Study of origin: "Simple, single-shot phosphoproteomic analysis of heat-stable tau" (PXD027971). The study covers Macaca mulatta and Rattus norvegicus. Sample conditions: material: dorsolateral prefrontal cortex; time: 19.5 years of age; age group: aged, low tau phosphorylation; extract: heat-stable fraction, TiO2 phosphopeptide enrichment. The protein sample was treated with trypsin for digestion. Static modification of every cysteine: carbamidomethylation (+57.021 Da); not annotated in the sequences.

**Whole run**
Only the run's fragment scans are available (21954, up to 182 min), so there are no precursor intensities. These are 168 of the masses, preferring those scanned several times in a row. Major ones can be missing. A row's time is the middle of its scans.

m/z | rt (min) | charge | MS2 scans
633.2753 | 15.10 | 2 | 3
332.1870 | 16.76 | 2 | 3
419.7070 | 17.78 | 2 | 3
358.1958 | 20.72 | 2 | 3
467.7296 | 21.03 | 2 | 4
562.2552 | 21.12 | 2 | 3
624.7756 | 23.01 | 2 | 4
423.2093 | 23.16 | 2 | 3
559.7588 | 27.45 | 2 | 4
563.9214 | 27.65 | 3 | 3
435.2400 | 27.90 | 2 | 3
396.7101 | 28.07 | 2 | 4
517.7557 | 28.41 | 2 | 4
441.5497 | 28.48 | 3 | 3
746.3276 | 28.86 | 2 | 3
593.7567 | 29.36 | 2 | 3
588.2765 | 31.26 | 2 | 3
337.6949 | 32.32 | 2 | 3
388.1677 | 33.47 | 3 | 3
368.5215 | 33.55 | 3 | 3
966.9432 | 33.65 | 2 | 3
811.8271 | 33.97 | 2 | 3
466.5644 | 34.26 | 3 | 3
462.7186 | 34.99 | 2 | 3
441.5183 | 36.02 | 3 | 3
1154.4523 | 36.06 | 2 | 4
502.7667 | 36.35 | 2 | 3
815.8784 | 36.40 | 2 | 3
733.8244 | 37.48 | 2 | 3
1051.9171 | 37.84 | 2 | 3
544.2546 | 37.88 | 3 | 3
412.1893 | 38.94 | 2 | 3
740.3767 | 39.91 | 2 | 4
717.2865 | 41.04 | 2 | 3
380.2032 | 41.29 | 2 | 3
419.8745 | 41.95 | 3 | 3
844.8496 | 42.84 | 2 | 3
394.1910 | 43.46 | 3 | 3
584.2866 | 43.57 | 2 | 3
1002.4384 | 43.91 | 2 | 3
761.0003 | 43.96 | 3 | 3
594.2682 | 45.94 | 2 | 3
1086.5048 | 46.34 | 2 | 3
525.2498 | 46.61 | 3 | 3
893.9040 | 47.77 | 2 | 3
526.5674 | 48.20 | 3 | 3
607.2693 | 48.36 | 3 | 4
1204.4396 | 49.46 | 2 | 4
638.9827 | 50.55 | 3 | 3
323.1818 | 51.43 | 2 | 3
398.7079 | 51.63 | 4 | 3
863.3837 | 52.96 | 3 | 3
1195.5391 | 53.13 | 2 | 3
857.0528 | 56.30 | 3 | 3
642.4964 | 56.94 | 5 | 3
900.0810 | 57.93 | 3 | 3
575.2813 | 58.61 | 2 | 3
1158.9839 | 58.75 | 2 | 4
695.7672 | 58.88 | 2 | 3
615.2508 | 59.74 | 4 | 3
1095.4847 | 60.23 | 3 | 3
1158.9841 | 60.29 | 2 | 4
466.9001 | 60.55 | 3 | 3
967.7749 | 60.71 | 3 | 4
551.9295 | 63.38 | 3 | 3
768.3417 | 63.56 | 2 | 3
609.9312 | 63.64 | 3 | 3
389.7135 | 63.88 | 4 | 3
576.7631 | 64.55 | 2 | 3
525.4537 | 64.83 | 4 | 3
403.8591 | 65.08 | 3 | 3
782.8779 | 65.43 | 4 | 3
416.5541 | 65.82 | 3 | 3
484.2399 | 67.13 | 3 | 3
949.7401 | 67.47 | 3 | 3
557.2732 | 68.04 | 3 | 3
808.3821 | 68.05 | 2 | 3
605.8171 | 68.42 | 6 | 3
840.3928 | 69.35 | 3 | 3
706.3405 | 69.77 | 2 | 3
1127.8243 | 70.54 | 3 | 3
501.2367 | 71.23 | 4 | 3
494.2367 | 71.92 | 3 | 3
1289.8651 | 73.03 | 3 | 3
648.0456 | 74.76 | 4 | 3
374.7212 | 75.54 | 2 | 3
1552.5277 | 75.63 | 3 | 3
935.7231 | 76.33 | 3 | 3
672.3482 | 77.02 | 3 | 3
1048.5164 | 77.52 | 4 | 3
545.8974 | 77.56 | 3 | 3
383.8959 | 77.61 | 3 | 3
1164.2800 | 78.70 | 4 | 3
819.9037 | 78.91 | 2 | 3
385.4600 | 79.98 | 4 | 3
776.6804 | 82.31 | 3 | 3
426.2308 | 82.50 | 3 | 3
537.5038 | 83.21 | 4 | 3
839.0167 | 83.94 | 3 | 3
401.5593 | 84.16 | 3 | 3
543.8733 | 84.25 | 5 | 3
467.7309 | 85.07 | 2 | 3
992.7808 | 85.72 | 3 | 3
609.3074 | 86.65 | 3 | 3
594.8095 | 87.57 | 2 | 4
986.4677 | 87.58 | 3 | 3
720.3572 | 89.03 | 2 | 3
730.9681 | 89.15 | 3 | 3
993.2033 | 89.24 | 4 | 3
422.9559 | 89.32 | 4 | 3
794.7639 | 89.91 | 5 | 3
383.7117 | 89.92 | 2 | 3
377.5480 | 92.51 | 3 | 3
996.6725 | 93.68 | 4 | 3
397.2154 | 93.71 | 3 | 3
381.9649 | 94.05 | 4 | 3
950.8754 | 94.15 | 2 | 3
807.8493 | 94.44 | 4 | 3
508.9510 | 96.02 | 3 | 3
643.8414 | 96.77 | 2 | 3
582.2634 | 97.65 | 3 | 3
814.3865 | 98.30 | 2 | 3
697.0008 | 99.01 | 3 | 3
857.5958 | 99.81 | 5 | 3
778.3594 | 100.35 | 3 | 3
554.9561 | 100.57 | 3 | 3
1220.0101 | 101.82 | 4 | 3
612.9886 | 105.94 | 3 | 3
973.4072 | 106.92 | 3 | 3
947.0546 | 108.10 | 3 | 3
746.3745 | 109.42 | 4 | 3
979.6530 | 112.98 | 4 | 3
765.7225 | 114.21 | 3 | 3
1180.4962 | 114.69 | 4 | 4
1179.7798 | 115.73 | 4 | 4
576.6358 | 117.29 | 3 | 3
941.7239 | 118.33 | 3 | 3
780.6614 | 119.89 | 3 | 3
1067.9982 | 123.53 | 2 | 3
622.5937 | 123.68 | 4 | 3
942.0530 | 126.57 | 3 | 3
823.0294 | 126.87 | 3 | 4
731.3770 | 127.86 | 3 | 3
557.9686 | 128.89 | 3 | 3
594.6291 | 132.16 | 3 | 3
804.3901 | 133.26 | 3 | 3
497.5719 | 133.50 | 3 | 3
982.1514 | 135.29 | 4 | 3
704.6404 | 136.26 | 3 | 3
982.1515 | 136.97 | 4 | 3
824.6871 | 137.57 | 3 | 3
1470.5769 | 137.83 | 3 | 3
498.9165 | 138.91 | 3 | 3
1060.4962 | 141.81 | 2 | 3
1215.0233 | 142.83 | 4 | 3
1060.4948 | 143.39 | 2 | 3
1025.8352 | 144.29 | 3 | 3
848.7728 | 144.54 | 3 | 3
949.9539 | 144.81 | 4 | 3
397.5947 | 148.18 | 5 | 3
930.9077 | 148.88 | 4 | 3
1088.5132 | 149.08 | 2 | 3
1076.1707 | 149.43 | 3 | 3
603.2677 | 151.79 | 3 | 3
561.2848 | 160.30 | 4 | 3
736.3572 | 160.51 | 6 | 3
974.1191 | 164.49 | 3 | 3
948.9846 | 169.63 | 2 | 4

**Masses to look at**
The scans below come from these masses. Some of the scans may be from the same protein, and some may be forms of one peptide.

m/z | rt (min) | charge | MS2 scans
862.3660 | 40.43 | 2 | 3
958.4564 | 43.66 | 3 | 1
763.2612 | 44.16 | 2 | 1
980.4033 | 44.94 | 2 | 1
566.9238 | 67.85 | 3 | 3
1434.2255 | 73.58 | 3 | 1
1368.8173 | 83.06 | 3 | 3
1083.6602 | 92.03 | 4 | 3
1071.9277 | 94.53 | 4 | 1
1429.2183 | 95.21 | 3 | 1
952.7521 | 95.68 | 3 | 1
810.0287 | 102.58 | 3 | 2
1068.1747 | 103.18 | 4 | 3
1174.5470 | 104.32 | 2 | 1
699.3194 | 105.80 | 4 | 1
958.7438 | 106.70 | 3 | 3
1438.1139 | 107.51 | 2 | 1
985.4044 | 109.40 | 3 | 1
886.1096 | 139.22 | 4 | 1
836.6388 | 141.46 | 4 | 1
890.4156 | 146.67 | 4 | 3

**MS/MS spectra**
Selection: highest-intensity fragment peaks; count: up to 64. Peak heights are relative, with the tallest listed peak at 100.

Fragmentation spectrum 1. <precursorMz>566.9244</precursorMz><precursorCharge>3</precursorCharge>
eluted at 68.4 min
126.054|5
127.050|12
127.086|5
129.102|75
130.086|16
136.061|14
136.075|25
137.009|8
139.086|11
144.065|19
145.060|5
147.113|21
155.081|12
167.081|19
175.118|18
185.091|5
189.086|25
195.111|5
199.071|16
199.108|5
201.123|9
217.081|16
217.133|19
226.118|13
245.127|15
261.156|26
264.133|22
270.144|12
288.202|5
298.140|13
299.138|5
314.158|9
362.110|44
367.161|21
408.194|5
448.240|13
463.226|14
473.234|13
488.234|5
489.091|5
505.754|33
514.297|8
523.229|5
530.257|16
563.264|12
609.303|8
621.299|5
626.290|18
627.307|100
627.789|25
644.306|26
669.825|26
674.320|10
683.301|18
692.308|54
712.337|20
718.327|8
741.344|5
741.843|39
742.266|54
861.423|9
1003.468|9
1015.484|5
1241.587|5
Assignment: DTVEEDDRIYGGSSR
Confidence: 0.99
Peaks accounted for: immonium Y = 136.075 | y1 = 175.118 | a2 = 189.086 | b2-H2O = 199.071 | b2 = 217.081 | y2-NH3 = 245.127 | b3-H2O = 298.140 | y8++ = 448.240 | y5 = 463.226 | y9++ = 505.754 | y10++ = 563.264 | y6 = 626.290 | y11++ = 627.789 | y12-H2O++ = 683.301 | y12++ = 692.308 | y13++ = 741.843

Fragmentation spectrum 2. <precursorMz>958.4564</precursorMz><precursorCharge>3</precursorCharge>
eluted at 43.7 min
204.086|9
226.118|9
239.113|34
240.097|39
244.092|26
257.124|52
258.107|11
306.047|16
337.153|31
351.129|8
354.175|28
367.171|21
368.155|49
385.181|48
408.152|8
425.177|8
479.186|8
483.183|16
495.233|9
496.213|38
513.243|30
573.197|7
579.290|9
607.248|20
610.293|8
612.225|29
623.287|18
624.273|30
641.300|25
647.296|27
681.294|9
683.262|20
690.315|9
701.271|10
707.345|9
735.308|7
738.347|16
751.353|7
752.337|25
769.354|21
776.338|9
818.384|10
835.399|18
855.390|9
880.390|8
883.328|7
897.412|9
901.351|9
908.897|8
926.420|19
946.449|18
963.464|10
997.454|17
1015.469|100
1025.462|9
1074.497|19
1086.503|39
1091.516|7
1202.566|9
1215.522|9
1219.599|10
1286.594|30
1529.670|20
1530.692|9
Assignment: QPQPQQQQQQQQQQQQQQQQQGLG
Confidence: 0.90
Peaks accounted for: b2 = 226.118 | b3-NH3 = 337.153 | b3 = 354.175 | b5 = 579.290 | b6-NH3 = 690.315 | b6 = 707.345 | b7-NH3 = 818.384 | b7 = 835.399 | b8-NH3 = 946.449 | b8 = 963.464 | y9-NH3 = 997.454 | b9-NH3 = 1074.497 | b9 = 1091.516 | b10-NH3 = 1202.566

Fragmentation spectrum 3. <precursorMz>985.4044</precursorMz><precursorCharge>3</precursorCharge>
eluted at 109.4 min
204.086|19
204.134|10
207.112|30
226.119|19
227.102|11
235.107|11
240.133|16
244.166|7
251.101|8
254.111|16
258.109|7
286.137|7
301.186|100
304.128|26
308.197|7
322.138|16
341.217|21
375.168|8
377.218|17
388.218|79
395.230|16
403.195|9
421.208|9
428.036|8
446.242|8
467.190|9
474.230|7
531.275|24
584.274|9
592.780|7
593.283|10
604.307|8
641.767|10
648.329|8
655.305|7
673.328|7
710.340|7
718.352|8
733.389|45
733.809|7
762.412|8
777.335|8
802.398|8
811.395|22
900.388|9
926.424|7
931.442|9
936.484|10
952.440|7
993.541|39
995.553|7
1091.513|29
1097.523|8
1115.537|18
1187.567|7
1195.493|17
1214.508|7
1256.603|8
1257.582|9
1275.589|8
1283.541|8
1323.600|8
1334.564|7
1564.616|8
Assignment: AYSYVASS[Phospho]SPPLSPSS[Phospho]PSES[Phospho]PTFSPGK
Confidence: 0.60
Competing matches: AYSYVASSS[Phospho]PPLSPS[Phospho]SPSES[Phospho]PTFSPGK [0.15]; AYSYVASSSPPLS[Phospho]PS[Phospho]SPSES[Phospho]PTFSPGK [0.05]; AYSYVASS[Phospho]SPPLSPS[Phospho]SPSES[Phospho]PTFSPGK [0.05]
Too few site-determining ions to place the modification firmly.
Peaks accounted for (top candidate): y2 = 204.134 | a2 = 207.112 | b2 = 235.107 | int. YS = 251.101 | y3 = 301.186 | b3-H2O = 304.128 | int. PPL = 308.197 | b3 = 322.138 | y4 = 388.218 | int. SPPL = 395.230 | int. SYVA = 421.208 | b4-H2O = 467.190 | b5 = 584.274 | y12-H3PO4++ = 641.767 | b6 = 655.305 | y7 = 733.389 | y14-H3PO4++ = 733.809 | y15-H3PO4++ = 777.335 | y8-H3PO4 = 802.398 | y8 = 900.388 | y9-H3PO4 = 931.442 | y11-H3PO4 = 1115.537 | y11-H2O = 1195.493 | y14 = 1564.616

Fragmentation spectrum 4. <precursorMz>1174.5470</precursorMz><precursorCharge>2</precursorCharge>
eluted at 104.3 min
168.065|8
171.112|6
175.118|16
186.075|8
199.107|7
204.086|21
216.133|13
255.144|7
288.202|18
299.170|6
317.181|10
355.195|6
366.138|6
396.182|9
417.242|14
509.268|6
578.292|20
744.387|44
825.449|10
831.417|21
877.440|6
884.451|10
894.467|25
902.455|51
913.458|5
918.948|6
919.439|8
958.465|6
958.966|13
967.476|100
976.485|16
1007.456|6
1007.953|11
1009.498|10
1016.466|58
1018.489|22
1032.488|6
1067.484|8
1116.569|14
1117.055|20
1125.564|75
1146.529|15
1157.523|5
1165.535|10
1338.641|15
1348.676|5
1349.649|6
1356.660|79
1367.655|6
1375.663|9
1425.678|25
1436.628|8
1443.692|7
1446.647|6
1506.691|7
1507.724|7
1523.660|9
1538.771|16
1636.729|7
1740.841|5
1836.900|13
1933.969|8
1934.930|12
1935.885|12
Assignment: SKTPPSNLS[Phospho]PIEDASPTEELR
Confidence: 0.90
Peaks accounted for: y1 = 175.118 | b2-NH3 = 199.107 | b2 = 216.133 | y2 = 288.202 | b3-H2O = 299.170 | b3 = 317.181 | y3 = 417.242 | int. PPSNL = 509.268 | y6 = 744.387 | b8 = 825.449 | y7 = 831.417 | y8-H2O = 884.451 | b9-H3PO4 = 894.467 | y8 = 902.455 | y17-H3PO4++ = 918.948 | y18-H3PO4++ = 967.476 | y18-H2O++ = 1007.456 | y18-NH3++ = 1007.953 | y18++ = 1016.466 | precursor-H3PO4++ = 1125.564 | y10 = 1146.529 | precursor-H2O++ = 1165.535 | y12-H2O = 1338.641 | b13-H3PO4 = 1348.676 | y12 = 1356.660 | y13-H3PO4 = 1425.678 | b13 = 1446.647 | y13 = 1523.660 | y14-H3PO4 = 1538.771 | y14 = 1636.729 | y17-H3PO4 = 1836.900

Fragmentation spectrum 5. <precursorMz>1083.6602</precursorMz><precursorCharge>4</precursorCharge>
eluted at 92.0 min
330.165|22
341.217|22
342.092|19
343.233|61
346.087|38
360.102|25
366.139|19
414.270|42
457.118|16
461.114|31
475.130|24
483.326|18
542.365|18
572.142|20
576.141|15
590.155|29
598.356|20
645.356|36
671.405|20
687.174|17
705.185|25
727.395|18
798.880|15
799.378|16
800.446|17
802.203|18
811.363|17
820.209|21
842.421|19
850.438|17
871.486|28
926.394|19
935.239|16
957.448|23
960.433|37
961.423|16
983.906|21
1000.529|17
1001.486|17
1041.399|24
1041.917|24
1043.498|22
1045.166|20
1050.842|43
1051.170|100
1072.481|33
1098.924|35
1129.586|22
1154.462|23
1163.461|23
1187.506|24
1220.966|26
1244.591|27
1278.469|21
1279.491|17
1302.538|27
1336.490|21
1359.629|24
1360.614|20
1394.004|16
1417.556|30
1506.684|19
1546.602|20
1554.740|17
Assignment: VKLAADEDDDDDDEDDDDEDDDDDDFDDEEAEEKAPVK
Confidence: 0.99
Peaks accounted for: int. DED-H2O = 342.092 | y3 = 343.233 | int. DDD = 346.087 | int. DED = 360.102 | y4 = 414.270 | int. DDDD = 461.114 | int. DEDD = 475.130 | b5 = 483.326 | y5 = 542.365 | b6 = 598.356 | y6 = 671.405 | b7 = 727.395 | y7 = 800.446 | y14++ = 811.363 | b8 = 842.421 | y8 = 871.486 | y16++ = 926.394 | b9 = 957.448 | y17++ = 983.906 | y9 = 1000.529 | y18++ = 1041.399 | b10 = 1072.481 | y19++ = 1098.924 | y10 = 1129.586 | y20-H2O++ = 1154.462 | y20++ = 1163.461 | b11 = 1187.506 | y21++ = 1220.966 | y11 = 1244.591 | y22++ = 1278.469 | b12 = 1302.538 | y12 = 1359.629 | b13 = 1417.556 | y13 = 1506.684 | b14 = 1546.602

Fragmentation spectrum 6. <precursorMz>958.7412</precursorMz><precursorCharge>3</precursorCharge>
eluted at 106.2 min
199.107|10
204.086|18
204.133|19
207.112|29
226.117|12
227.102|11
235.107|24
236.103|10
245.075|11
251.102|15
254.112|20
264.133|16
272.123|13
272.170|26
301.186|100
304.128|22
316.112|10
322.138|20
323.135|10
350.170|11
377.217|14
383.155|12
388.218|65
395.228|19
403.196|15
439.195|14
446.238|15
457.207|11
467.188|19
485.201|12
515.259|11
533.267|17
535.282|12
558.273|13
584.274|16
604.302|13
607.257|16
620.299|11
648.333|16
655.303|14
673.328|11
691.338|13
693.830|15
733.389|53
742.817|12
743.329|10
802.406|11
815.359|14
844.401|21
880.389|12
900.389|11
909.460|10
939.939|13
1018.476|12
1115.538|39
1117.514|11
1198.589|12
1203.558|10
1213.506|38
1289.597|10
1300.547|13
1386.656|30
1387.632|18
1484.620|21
Assignment: AYSYVASSS[Phospho]PPLSPSSPSES[Phospho]PTFSPGK
Confidence: 0.55
Competing matches: AYSYVASS[Phospho]SPPLSPSSPSES[Phospho]PTFSPGK [0.15]; AYSYVASSSPPLS[Phospho]PSSPSES[Phospho]PTFSPGK [0.15]; AYSYVAS[Phospho]SSPPLSPSSPSES[Phospho]PTFSPGK [0.10]
Too few site-determining ions to place the modification firmly.
Peaks accounted for (top candidate): int. PT = 199.107 | y2 = 204.133 | a2 = 207.112 | b2 = 235.107 | int. YS = 251.102 | int. SPS-H2O = 254.112 | int. SPS = 272.123 | y3 = 301.186 | b3-H2O = 304.128 | b3 = 322.138 | int. SYV = 350.170 | y4 = 388.218 | int. PPLS = 395.228 | a4 = 457.207 | b4-H2O = 467.188 | b4 = 485.201 | y5 = 535.282 | y11-H3PO4++ = 558.273 | b5 = 584.274 | y11++ = 607.257 | b6 = 655.303 | y14-H3PO4++ = 693.830 | y7 = 733.389 | y14++ = 742.817 | y8-H3PO4 = 802.406 | y8 = 900.389 | y18++ = 939.939 | y10-H3PO4 = 1018.476 | y11-H3PO4 = 1115.538 | y11 = 1213.506 | y13-H3PO4 = 1289.597 | y12 = 1300.547 | y14-H3PO4 = 1386.656 | y14 = 1484.620

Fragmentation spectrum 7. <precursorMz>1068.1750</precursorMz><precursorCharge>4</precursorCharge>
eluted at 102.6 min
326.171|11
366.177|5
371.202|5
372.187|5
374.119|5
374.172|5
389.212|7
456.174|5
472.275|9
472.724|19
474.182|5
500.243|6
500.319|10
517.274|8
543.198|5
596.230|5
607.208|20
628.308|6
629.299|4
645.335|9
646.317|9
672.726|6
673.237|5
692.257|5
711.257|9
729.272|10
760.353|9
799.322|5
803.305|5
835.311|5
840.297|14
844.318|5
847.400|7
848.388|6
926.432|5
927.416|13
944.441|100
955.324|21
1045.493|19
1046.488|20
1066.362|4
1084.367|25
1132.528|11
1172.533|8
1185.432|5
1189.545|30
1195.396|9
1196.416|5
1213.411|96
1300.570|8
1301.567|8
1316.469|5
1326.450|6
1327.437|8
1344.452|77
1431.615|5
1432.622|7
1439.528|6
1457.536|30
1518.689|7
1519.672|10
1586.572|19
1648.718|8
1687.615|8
Assignment: DLHDDDEDEEMLETADGESMNTEESNQGSTPSDQQQNK picked at isotope +1
Confidence: 0.50
Competing matches: DLHDDDEDEEMLETADGESMNTEESN[Deamidated]QGSTPSDQQQNK [0.25]; DLHDDDEDEEMLETADGESMNTEESNQ[Deamidated]GSTPSDQQQNK [0.10]; anything else [0.15]
Peaks accounted for (top candidate): b3 = 366.177 | y3-H2O = 371.202 | y3-NH3 = 372.187 | int. EDE = 374.119 | int. EML = 374.172 | y3 = 389.212 | y8++ = 472.724 | int. NTEE = 474.182 | y4-NH3 = 500.243 | y4 = 517.274 | b5 = 596.230 | b10++ = 607.208 | y5-NH3 = 628.308 | y5 = 645.335 | b11++ = 672.726 | b6 = 711.257 | b12++ = 729.272 | y6 = 760.353 | b14-H2O++ = 835.311 | b7 = 840.297 | b14++ = 844.318 | y7 = 847.400 | y8-H2O = 926.432 | y8-NH3 = 927.416 | y8 = 944.441 | b8 = 955.324 | y9 = 1045.493 | y9 13C = 1046.488 | b9-H2O = 1066.362 | b9 = 1084.367 | y10 = 1132.528 | y11-NH3 = 1172.533 | y11 = 1189.545 | b10-H2O = 1195.396 | b10 = 1213.411 | y12-NH3 = 1300.570 | y12-NH3 13C = 1301.567 | b11-H2O = 1326.450 | b11 = 1344.452 | b12-H2O = 1439.528 | b12 = 1457.536 | y14 = 1518.689 | b13 = 1586.572 | b14 = 1687.615

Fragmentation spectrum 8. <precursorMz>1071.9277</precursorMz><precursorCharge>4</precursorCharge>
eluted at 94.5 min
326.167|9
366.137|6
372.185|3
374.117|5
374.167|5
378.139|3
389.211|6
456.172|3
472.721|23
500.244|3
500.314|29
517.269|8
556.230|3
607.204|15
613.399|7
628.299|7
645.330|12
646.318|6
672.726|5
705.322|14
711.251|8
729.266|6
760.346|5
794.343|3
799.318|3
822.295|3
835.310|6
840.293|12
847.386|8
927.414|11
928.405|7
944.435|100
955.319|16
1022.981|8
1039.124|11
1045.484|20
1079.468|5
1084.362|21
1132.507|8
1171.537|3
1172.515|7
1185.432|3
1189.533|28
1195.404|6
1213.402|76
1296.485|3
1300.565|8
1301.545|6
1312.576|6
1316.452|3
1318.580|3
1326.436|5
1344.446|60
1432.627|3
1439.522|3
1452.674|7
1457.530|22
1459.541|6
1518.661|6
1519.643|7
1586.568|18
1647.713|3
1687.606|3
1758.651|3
Assignment: DLHDDDEDEEMLETADGESM[Oxidation]NTEESNQGSTPSDQQQNK
Confidence: 0.99
Peaks accounted for: y3-NH3 = 372.185 | int. EDE = 374.117 | y3 = 389.211 | y8++ = 472.721 | y4-NH3 = 500.244 | y4 = 517.269 | int. PSDQQ = 556.230 | b10++ = 607.204 | y5-NH3 = 628.299 | y5 = 645.330 | b11++ = 672.726 | b6 = 711.251 | b12++ = 729.266 | y6 = 760.346 | b14-H2O++ = 835.310 | b7 = 840.293 | y7 = 847.386 | y8-NH3 = 927.414 | y8 = 944.435 | b8 = 955.319 | y9 = 1045.484 | b9 = 1084.362 | y10 = 1132.507 | y11-NH3 = 1172.515 | y11 = 1189.533 | b10-H2O = 1195.404 | b10 = 1213.402 | y12-NH3 = 1300.565 | a11 = 1316.452 | b11-H2O = 1326.436 | b11 = 1344.446 | b12-H2O = 1439.522 | b12 = 1457.530 | y14 = 1518.661 | b13 = 1586.568 | y15 = 1647.713 | b14 = 1687.606 | b15 = 1758.651

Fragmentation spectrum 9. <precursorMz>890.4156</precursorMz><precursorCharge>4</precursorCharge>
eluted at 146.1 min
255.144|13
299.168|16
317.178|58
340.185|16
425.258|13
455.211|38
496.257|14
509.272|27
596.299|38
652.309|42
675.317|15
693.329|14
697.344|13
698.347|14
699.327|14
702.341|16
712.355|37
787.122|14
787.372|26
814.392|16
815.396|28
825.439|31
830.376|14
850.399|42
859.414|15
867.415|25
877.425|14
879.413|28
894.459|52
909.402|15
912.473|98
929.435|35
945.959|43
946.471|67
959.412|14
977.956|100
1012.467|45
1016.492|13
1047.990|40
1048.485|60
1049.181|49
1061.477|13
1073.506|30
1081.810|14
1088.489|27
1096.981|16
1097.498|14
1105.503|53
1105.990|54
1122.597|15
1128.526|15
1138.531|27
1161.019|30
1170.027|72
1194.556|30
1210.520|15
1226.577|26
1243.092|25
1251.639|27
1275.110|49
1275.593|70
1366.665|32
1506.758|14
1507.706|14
Assignment: SKTPPSNLSPIEDAS[Phospho]PTEELRQAAEM[Oxidation]EELHR
Confidence: 0.99
Peaks accounted for: b3-H2O = 299.168 | b3 = 317.178 | int. PIE = 340.185 | y3 = 425.258 | int. PIED = 455.211 | b10-H2O++ = 496.257 | int. PPSNLS = 596.299 | y16+++ = 652.309 | b13-NH3++ = 675.317 | y11++ = 693.329 | b7 = 712.355 | y13++ = 814.392 | b8 = 825.439 | y6 = 830.376 | b24+++ = 867.415 | b9-H2O = 894.459 | b9 = 912.473 | y15++ = 929.435 | y16-CH4SO++ = 945.959 | y7 = 959.412 | y16++ = 977.956 | y17-H3PO4++ = 1012.467 | y18-H3PO4++ = 1047.990 | y18-H3PO4++ 13C = 1048.485 | y17++ = 1061.477 | y18++ = 1096.981 | y19-H3PO4++ = 1105.503 | b11 = 1122.597 | y20-H3PO4++ = 1170.027 | y21-H3PO4++ = 1226.577 | b12 = 1251.639 | y22-H3PO4++ = 1275.110 | b13 = 1366.665

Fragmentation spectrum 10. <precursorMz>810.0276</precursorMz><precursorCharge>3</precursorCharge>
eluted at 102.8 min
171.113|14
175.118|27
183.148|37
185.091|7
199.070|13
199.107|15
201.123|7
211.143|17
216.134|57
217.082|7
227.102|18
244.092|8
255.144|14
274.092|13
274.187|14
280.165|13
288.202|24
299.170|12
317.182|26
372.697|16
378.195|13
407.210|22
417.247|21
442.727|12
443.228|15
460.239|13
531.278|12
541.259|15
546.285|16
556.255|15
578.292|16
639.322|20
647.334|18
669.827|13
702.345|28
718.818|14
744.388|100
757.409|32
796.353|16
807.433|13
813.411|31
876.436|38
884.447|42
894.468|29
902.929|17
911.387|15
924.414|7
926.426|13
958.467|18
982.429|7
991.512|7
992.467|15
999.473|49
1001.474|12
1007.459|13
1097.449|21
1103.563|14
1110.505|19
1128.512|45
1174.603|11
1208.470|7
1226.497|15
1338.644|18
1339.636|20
Compared with scan 4, the neutral mass is about 79.98 Da heavier. Recurring here: scan 4's b2, b3, y1, y2, y3 and y6. Moved by the same mass: scan 4's y7 to 911.387, y8 to 982.429, y10 to 1226.497.
Assignment: SKTPPS[Phospho]NLSPIEDAS[Phospho]PTEELR
Confidence: 0.55
Competing matches: SKTPPSNLS[Phospho]PIEDAS[Phospho]PTEELR [0.40]
Too few site-determining ions to place the modification firmly.
Peaks accounted for (top candidate): y1 = 175.118 | int. PI-CO = 183.148 | int. SP = 185.091 | b2-NH3 = 199.107 | int. LS = 201.123 | int. PI = 211.143 | b2 = 216.134 | y2 = 288.202 | b3-H2O = 299.170 | b3 = 317.182 | y6++ = 372.697 | y7-H3PO4++ = 407.210 | y3 = 417.247 | y8-H3PO4++ = 442.727 | y4 = 546.285 | y5 = 647.334 | y12-H3PO4++ = 669.827 | y12++ = 718.818 | y6 = 744.388 | b8-H3PO4 = 807.433 | y7-H3PO4 = 813.411 | y8-H3PO4 = 884.447 | b9-H3PO4 = 894.468 | y7 = 911.387 | y8 = 982.429 | b10-H3PO4 = 991.512 | y9-H3PO4 = 999.473 | y18-H3PO4++ = 1007.459 | y9 = 1097.449 | y10-H3PO4 = 1128.512 | y10-H2O = 1208.470 | y10 = 1226.497 | y12-H3PO4 = 1338.644 | y12-H3PO4 13C = 1339.636

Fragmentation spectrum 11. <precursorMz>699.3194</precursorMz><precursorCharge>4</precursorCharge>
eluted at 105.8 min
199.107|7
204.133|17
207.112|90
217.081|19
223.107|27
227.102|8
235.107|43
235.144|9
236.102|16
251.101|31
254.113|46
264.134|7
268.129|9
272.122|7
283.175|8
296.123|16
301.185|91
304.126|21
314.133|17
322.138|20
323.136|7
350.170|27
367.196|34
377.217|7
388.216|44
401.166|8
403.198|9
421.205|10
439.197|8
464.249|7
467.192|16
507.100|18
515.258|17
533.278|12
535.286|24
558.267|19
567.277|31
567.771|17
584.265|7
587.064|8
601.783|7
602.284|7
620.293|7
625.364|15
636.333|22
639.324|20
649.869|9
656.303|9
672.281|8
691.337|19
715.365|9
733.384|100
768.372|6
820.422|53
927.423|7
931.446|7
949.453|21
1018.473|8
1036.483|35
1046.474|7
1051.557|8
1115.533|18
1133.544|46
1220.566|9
Assignment: AYSYVASSS[Phospho]PPLSPSSPSESPTFSPGK
Confidence: 0.40
Competing matches: AYSYVASSSPPLSPSS[Phospho]PSESPTFSPGK [0.20]; AYSYVASSSPPLS[Phospho]PSSPSESPTFSPGK [0.15]; AYSYVAS[Phospho]SSPPLSPSSPSESPTFSPGK [0.10]; anything else [0.15]
Too few site-determining ions to place the modification firmly.
Peaks accounted for (top candidate): int. PT = 199.107 | y2 = 204.133 | a2 = 207.112 | int. SE = 217.081 | int. YS-CO = 223.107 | b2 = 235.107 | int. YS = 251.101 | int. SPS-H2O = 254.113 | int. SPS = 272.122 | y3-H2O = 283.175 | int. PSE-H2O = 296.123 | y3 = 301.185 | b3-H2O = 304.126 | int. PSE = 314.133 | b3 = 322.138 | int. SYV = 350.170 | y7++ = 367.196 | y4 = 388.216 | int. SPSE = 401.166 | int. SYVA = 421.205 | b4-H2O = 467.192 | y5 = 535.286 | y11-H2O++ = 558.267 | y11++ = 567.277 | b5 = 584.265 | y12-H2O++ = 601.783 | y12-NH3++ = 602.284 | y6 = 636.333 | y7-H2O = 715.365 | y7 = 733.384 | y8 = 820.422 | y9-H2O = 931.446 | y9 = 949.453 | y10-H2O = 1018.473 | y10 = 1036.483 | y11-H2O = 1115.533 | y11 = 1133.544 | y12 = 1220.566

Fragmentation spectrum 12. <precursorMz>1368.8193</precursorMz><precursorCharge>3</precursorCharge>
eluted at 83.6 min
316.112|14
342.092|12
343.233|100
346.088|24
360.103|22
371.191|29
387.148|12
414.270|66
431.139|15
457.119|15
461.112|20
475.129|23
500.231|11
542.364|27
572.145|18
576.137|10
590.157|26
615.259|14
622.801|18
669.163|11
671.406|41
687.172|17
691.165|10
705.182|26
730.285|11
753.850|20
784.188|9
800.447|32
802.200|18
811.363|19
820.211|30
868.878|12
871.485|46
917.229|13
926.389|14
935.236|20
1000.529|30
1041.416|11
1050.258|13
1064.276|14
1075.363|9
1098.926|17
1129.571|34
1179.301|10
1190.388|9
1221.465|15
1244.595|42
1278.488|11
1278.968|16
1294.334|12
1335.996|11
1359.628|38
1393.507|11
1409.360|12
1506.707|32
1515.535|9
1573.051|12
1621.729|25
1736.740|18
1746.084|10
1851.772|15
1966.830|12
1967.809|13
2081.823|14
Against scan 5, this peptide measures about 227.18 Da lighter. Shared peaks include that scan's y10, y11, y12, y14++, y16++, y18++, y19++ and y22++. Shifted by that mass: scan 5's b7 to 500.231 (b5 here), b8 to 615.259 (b6 here), b9 to 730.285 (b7 here), b12 to 1075.363 (b10 here), b13 to 1190.388 (b11 here).
Assignment: LAADEDDDDDDEDDDDEDDDDDDFDDEEAEEKAPVK
Confidence: 0.99
Peaks accounted for: int. ADE = 316.112 | int. DED-H2O = 342.092 | y3 = 343.233 | int. DDD = 346.088 | int. DED = 360.103 | b4 = 371.191 | int. AADE = 387.148 | y4 = 414.270 | int. ADED = 431.139 | int. DDDD = 461.112 | int. DEDD = 475.129 | b5 = 500.231 | y5 = 542.364 | b6 = 615.259 | y11++ = 622.801 | y6 = 671.406 | b7 = 730.285 | y13++ = 753.850 | y7 = 800.447 | y14++ = 811.363 | y15++ = 868.878 | y8 = 871.485 | y16++ = 926.389 | y9 = 1000.529 | y18++ = 1041.416 | b10 = 1075.363 | y19++ = 1098.926 | y10 = 1129.571 | b11 = 1190.388 | y11 = 1244.595 | y22++ = 1278.488 | y23++ = 1335.996 | y12 = 1359.628 | y24++ = 1393.507 | y26++ = 1515.535 | y27++ = 1573.051 | y14 = 1621.729 | y15 = 1736.740 | y16 = 1851.772 | y18 = 2081.823

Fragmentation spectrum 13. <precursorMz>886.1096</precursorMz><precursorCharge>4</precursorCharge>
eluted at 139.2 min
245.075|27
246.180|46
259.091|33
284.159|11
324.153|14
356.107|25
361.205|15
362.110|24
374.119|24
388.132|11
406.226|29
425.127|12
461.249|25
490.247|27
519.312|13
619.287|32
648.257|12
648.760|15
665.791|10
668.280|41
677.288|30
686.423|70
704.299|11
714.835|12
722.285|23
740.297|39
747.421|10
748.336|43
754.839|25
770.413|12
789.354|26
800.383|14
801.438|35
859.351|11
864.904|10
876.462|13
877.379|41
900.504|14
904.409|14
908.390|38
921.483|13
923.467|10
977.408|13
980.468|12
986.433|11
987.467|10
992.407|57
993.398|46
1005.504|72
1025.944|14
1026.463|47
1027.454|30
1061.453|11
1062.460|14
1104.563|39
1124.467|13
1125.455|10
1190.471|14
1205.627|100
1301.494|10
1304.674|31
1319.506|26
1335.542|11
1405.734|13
Assignment: CGSGPVHIS[Phospho]GQHLVAVEEDAES[Phospho]EDEEEEDVK picked at isotope +1
Confidence: 0.55
Competing matches: CGS[Phospho]GPVHISGQHLVAVEEDAES[Phospho]EDEEEEDVK picked at isotope +1 [0.25]; anything else [0.20]
Too few site-determining ions to place the modification firmly.
Peaks accounted for (top candidate): y2 = 246.180 | int. EED-H2O = 356.107 | y3 = 361.205 | b4 = 362.110 | int. EED = 374.119 | int. EEE = 388.132 | y4 = 490.247 | y5 = 619.287 | b7-H2O = 677.288 | y6 = 748.336 | y7-H2O = 859.351 | y7 = 877.379 | y8 = 992.407 | b20++ = 1062.460 | y10-H3PO4 = 1190.471 | y11-H3PO4 = 1319.506

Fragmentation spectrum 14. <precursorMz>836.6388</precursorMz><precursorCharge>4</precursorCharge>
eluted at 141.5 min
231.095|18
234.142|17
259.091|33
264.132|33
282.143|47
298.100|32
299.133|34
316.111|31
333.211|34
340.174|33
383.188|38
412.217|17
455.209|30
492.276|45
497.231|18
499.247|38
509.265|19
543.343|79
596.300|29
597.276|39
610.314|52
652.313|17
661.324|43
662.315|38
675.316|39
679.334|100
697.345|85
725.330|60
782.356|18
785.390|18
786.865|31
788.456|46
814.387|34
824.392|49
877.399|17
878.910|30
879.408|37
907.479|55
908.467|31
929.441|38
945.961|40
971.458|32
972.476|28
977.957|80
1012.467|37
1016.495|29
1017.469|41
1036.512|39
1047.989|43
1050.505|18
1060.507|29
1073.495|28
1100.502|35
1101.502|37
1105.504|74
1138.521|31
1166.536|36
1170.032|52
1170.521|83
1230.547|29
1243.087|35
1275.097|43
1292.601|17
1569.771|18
Compared with scan 9, this peptide measures about 215.11 Da lighter. The peaks in common include that scan's y13++, y15++, y16++ and y16+++. Shifted by that mass: that scan's b11 to 907.479 (b9 here), b12 to 1036.512 (b10 here).
Assignment: TPPSNLSPIEDAS[Phospho]PTEELRQAAEM[Oxidation]EELHR
Confidence: 0.90
Peaks accounted for: int. PPS-H2O = 264.132 | int. PPS = 282.143 | int. EDA-H2O = 298.100 | int. PSN = 299.133 | int. EDA = 316.111 | b4 = 383.188 | int. PSNL = 412.217 | int. PIED = 455.209 | b5 = 497.231 | int. PSNLS = 499.247 | int. PPSNL = 509.265 | int. PPSNLS = 596.300 | b6 = 610.314 | y16+++ = 652.313 | b7-H2O = 679.334 | b7 = 697.345 | y13++ = 814.387 | y14++ = 878.910 | y14++ 13C = 879.408 | b9 = 907.479 | y15++ = 929.441 | y16-CH4SO++ = 945.961 | y16++ = 977.957 | y17-H3PO4++ = 1012.467 | b10 = 1036.512 | y18-H3PO4++ = 1047.989 | y9 = 1101.502 | y19-H3PO4++ = 1105.504 | y20-H3PO4++ = 1170.032 | y22-H3PO4++ = 1275.097

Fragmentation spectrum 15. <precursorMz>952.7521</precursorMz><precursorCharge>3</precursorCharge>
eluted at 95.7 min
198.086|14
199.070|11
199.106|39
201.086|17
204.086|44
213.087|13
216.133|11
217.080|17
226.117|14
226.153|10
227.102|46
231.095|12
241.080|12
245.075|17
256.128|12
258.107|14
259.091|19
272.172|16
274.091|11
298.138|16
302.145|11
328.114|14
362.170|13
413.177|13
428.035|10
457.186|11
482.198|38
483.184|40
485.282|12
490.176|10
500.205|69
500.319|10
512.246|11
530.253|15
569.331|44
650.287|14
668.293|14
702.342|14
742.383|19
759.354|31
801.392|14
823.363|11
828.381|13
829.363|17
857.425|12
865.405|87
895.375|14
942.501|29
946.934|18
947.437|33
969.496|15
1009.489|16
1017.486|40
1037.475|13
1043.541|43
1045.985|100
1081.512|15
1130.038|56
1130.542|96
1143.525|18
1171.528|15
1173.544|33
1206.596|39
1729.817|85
Assignment: GSAS[Phospho]QSPAPTYPSDSHYTSLEQNVPR
Confidence: 0.40
Competing matches: GS[Phospho]ASQSPAPTYPSDSHYTSLEQNVPR [0.35]; GSASQS[Phospho]PAPTYPSDSHYTSLEQNVPR [0.15]
Too few site-determining ions to place the modification firmly.
Peaks accounted for (top candidate): b3-H2O = 198.086 | int. PT = 199.106 | int. SPA = 256.128 | int. EQ = 258.107 | y2 = 272.172 | int. PTY = 362.170 | b5-H3PO4 = 413.177 | y4 = 485.282 | b6-H3PO4 = 500.205 | b8-H3PO4 = 668.293 | y6 = 742.383 | y15++ = 865.405 | y8 = 942.501 | y16++ = 946.934 | y16++ 13C = 947.437 | y18-NH3++ = 1037.475 | y9 = 1043.541 | y18++ = 1045.985 | y19++ = 1081.512 | y20++ = 1130.038 | y20++ 13C = 1130.542 | y21++ = 1173.544 | y10 = 1206.596 | y15 = 1729.817

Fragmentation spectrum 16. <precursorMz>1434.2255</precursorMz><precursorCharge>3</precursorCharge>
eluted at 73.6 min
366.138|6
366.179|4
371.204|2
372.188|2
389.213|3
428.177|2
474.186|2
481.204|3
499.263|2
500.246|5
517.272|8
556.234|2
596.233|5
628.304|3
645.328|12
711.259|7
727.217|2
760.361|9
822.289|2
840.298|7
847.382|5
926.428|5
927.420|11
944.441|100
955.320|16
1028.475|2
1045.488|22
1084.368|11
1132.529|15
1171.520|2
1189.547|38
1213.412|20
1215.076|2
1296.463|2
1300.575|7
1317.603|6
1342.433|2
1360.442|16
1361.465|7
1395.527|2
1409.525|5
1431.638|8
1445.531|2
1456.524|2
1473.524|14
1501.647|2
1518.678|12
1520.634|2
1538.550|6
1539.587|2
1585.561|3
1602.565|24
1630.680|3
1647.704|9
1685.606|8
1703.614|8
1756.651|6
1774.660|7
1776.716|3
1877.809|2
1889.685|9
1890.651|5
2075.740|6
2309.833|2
Compared with scan 8, this peptide measures about 15.97 Da heavier. Shared peaks include scan 8's y6, y7, y8, y9, y10, y11, y14 and y15. Shifted by that mass: that scan's b11 to 1360.442, b12 to 1473.524, b13 to 1602.565, b14 to 1703.614, b15 to 1774.660.
Assignment: DLHDDDEDEEM[Oxidation]LETADGESM[Oxidation]NTEESNQGSTPSDQQQNK
Confidence: 0.99
Peaks accounted for: b3 = 366.179 | y3-H2O = 371.204 | y3-NH3 = 372.188 | y3 = 389.213 | int. PSDQ = 428.177 | int. NTEE = 474.186 | b4 = 481.204 | y4-H2O = 499.263 | y4-NH3 = 500.246 | y4 = 517.272 | int. PSDQQ = 556.234 | b5 = 596.233 | y5-NH3 = 628.304 | y5 = 645.328 | b6 = 711.259 | y6 = 760.361 | b7-H2O = 822.289 | b7 = 840.298 | y7 = 847.382 | y8-H2O = 926.428 | y8-NH3 = 927.420 | y8 = 944.441 | b8 = 955.320 | y9-NH3 = 1028.475 | y9 = 1045.488 | b9 = 1084.368 | y10 = 1132.529 | y11-H2O = 1171.520 | y11 = 1189.547 | b10 = 1213.412 | y12-NH3 = 1300.575 | y12 = 1317.603 | b11-H2O = 1342.433 | b11 = 1360.442 | b12-CH4SO = 1409.525 | y13 = 1431.638 | a12 = 1445.531 | b12 = 1473.524 | y14-NH3 = 1501.647 | y14 = 1518.678 | b13 = 1602.565 | y15-NH3 = 1630.680 | y15 = 1647.704 | b14-H2O = 1685.606 | b14 = 1703.614 | b15-H2O = 1756.651 | b15 = 1774.660 | y17 = 1877.809 | b16 = 1889.685 | b18 = 2075.740 | b20 = 2309.833

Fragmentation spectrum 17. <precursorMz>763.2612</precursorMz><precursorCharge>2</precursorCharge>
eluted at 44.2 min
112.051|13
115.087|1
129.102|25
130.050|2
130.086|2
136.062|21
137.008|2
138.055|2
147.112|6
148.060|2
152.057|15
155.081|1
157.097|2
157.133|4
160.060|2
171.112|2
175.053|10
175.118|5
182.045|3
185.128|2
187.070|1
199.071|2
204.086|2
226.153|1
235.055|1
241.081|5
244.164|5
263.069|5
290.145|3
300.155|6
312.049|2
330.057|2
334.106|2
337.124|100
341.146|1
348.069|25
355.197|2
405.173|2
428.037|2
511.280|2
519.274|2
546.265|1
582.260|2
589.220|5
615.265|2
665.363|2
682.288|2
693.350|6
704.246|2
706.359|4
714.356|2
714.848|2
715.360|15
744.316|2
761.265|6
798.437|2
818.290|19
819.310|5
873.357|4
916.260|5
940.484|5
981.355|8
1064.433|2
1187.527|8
Assignment: LADM[Oxidation]YGGDDS[Phospho]DRD
Confidence: 0.99
Peaks accounted for: a2 = 157.133 | b2 = 185.128 | y2 = 290.145 | b3 = 300.155 | y3 = 405.173 | y5-H3PO4 = 589.220 | y6-H3PO4 = 704.246 | y7-H3PO4 = 761.265 | y8-H3PO4 = 818.290 | y8 = 916.260 | y9-H3PO4 = 981.355

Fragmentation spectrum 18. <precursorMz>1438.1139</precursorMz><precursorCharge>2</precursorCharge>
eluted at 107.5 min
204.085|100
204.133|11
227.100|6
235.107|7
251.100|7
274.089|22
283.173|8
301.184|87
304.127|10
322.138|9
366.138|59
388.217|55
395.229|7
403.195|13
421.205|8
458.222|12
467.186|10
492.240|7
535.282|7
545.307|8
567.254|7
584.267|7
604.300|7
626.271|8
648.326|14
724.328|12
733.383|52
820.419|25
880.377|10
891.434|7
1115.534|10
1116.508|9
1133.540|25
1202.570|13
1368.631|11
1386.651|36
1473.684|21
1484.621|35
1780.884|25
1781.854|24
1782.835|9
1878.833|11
Assignment: AYSYVASSS[Phospho]PPLSPSS[Phospho]PSESPTFSPGK picked at isotope +1
Confidence: 0.55
Competing matches: AYSYVAS[Phospho]SSPPLSPSS[Phospho]PSESPTFSPGK picked at isotope +1 [0.25]; AYSYVASS[Phospho]SPPLSPSS[Phospho]PSESPTFSPGK picked at isotope +1 [0.10]
Too few site-determining ions to place the modification firmly.
Peaks accounted for (top candidate): y2 = 204.133 | b2 = 235.107 | int. YS = 251.100 | y3-H2O = 283.173 | y3 = 301.184 | b3-H2O = 304.127 | b3 = 322.138 | y4 = 388.217 | int. PPLS = 395.229 | int. SYVA = 421.205 | b4-H2O = 467.186 | y5 = 535.282 | b5 = 584.267 | b7-H2O = 724.328 | y7 = 733.383 | y8 = 820.419 | y11-H2O = 1115.534 | y11-NH3 = 1116.508 | y11 = 1133.540 | y12-H3PO4 = 1202.570 | y14-H3PO4 = 1386.651 | y15-H3PO4 = 1473.684 | y14 = 1484.621 | y18-H3PO4 = 1780.884 | y18 = 1878.833

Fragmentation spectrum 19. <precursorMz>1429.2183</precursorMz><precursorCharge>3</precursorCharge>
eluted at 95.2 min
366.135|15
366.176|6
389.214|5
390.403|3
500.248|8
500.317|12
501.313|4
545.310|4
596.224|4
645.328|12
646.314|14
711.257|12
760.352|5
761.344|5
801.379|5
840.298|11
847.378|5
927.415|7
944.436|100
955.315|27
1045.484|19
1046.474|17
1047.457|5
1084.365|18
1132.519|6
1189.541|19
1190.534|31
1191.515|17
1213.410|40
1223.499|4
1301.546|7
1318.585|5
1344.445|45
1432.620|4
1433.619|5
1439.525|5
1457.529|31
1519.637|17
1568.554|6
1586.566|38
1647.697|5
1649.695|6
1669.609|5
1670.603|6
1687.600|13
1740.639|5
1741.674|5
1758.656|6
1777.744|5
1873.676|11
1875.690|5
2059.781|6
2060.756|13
Compared with scan 8, the neutral mass is about 0.95 Da heavier. The peaks in common include scan 8's y3, y5, y6, y7, y8, y9, y10 and y11. Moved by the same mass: scan 8's y14 to 1519.637.
Assignment: DLHDDDEDEEMLETADGESM[Oxidation]NTEESNQ[Deamidated]GSTPSDQQQNK
Confidence: 0.80
Competing matches: DLHDDDEDEEMLETADGESM[Oxidation]NTEESN[Deamidated]QGSTPSDQQQNK [0.15]
Too few site-determining ions to place the modification firmly.
Peaks accounted for (top candidate): b3 = 366.176 | y3 = 389.214 | y4-NH3 = 500.248 | b5 = 596.224 | y5 = 645.328 | b6 = 711.257 | y6 = 760.352 | b7 = 840.298 | y7 = 847.378 | y8-NH3 = 927.415 | y8 = 944.436 | b8 = 955.315 | y9 = 1045.484 | b9 = 1084.365 | y10 = 1132.519 | y11 = 1189.541 | b10 = 1213.410 | y12-NH3 = 1301.546 | y12 = 1318.585 | b11 = 1344.445 | y13 = 1432.620 | y13 13C = 1433.619 | b12-H2O = 1439.525 | b12 = 1457.529 | y14 = 1519.637 | b13-H2O = 1568.554 | b13 = 1586.566 | b14-H2O = 1669.609 | b14-H2O 13C = 1670.603 | b14 = 1687.600 | b15-H2O = 1740.639 | b15 = 1758.656 | y16 = 1777.744 | b16 = 1873.676 | b18 = 2059.781

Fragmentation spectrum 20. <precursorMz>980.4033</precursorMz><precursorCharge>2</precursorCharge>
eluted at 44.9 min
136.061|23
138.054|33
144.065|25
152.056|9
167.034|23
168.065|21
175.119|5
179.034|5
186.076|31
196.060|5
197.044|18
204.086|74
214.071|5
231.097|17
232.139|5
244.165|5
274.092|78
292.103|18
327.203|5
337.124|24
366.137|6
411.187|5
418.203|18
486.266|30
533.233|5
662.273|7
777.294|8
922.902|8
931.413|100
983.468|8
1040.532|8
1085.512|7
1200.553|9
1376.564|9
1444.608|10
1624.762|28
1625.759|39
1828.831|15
Assignment: RITDS[Phospho]SVQTDDEDGEGR
Confidence: 0.35
Competing matches: RITDSS[Phospho]VQTDDEDGEGR [0.30]; RITDSSVQT[Phospho]DDEDGEGR [0.25]
Too few site-determining ions to place the modification firmly.
Peaks accounted for (top candidate): y1 = 175.119 | y2 = 232.139 | y4 = 418.203 | b4 = 486.266 | y5 = 533.233 | y6 = 662.273 | y7 = 777.294 | precursor-H3PO4++ = 931.413 | b10-H3PO4 = 1085.512 | b11-H3PO4 = 1200.553 | y13-H3PO4 = 1376.564 | b13-H3PO4 = 1444.608

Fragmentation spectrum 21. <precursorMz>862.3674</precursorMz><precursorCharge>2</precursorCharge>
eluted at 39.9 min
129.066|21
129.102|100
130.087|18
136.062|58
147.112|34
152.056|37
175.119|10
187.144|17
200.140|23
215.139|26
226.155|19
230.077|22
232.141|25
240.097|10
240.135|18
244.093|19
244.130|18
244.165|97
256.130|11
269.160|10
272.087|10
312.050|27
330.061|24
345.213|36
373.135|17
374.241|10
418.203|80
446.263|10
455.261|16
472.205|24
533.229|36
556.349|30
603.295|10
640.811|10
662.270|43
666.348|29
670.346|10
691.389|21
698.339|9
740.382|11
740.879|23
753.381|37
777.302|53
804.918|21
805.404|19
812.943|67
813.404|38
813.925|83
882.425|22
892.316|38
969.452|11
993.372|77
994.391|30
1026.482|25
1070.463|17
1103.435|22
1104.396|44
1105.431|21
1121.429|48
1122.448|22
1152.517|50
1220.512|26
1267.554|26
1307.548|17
Assignment: ITDSSVQTDDEDGEGR
Confidence: 0.99
Peaks accounted for: y1 = 175.119 | a2 = 187.144 | b2 = 215.139 | y2 = 232.141 | int. GEG = 244.093 | y4 = 418.203 | y5 = 533.229 | b6 = 603.295 | y6 = 662.270 | y7 = 777.302 | y8 = 892.316 | y9 = 993.372 | y10-H2O = 1103.435 | y10-NH3 = 1104.396 | y10 = 1121.429 | y11 = 1220.512 | y12 = 1307.548

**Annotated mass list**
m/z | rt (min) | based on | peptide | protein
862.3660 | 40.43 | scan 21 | ITDSSVQTDDEDGEGR | BSN
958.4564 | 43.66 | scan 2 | QPQPQQQQQQQQQQQQQQQQQGLG | BSN
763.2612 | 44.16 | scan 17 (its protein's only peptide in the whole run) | LADM[Oxidation]YGGDDS[Phospho]DRD | CDH9 (rests on one peptide)
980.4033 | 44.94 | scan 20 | RITDS[Phospho]SVQTDDEDGEGR (site uncertain) | BSN
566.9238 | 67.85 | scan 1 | DTVEEDDRIYGGSSR | BSN
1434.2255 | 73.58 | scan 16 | DLHDDDEDEEM[Oxidation]LETADGESM[Oxidation]NTEESNQGSTPSDQQQNK | PPP1R2
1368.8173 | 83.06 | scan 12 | LAADEDDDDDDEDDDDEDDDDDDFDDEEAEEKAPVK | NPM1
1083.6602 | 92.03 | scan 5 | VKLAADEDDDDDDEDDDDEDDDDDDFDDEEAEEKAPVK | NPM1
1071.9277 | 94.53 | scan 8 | DLHDDDEDEEMLETADGESM[Oxidation]NTEESNQGSTPSDQQQNK | PPP1R2
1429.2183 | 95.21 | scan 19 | DLHDDDEDEEMLETADGESM[Oxidation]NTEESNQ[Deamidated]GSTPSDQQQNK (site uncertain) | PPP1R2
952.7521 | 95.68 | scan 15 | GSAS[Phospho]QSPAPTYPSDSHYTSLEQNVPR (site uncertain) | BSN
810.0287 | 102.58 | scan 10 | SKTPPS[Phospho]NLSPIEDAS[Phospho]PTEELR (site uncertain) | BSN
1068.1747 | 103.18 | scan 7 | DLHDDDEDEEMLETADGESMNTEESNQGSTPSDQQQNK picked at isotope +1 (modification uncertain) | PPP1R2
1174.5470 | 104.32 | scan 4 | SKTPPSNLS[Phospho]PIEDASPTEELR | BSN
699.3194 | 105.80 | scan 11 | AYSYVASSS[Phospho]PPLSPSSPSESPTFSPGK (site uncertain) | BSN
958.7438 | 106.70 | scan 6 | AYSYVASSS[Phospho]PPLSPSSPSES[Phospho]PTFSPGK (site uncertain) | BSN
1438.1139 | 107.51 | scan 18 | AYSYVASSS[Phospho]PPLSPSS[Phospho]PSESPTFSPGK picked at isotope +1 (site uncertain) | BSN
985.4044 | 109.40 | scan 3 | AYSYVASS[Phospho]SPPLSPSS[Phospho]PSES[Phospho]PTFSPGK (site uncertain) | BSN
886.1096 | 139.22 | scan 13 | CGSGPVHIS[Phospho]GQHLVAVEEDAES[Phospho]EDEEEEDVK picked at isotope +1 (site uncertain) | NPM1
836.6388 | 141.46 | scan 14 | TPPSNLSPIEDAS[Phospho]PTEELRQAAEM[Oxidation]EELHR | BSN (or a close relative)
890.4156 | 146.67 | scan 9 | SKTPPSNLSPIEDAS[Phospho]PTEELRQAAEM[Oxidation]EELHR | BSN

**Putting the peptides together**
- Scans 1, 2, 3, 4, 6, 9, 10, 11, 14, 15, 18, 20 and 21: 9 peptides of Bassoon presynaptic cytomatrix protein (BSN, F7G7A7). These scans cover residues 870-900, 1249-1275, 2361-2377, 2986-3011, 3211-3225 and 3559-3582 of its 3722 residues. 1 of the peptides could also come from a close relative.
- Scans 5, 12 and 13: 3 peptides of Nucleophosmin (NPM1, F7AWJ2). These scans cover residues 104-134 and 156-193 of its 294 residues.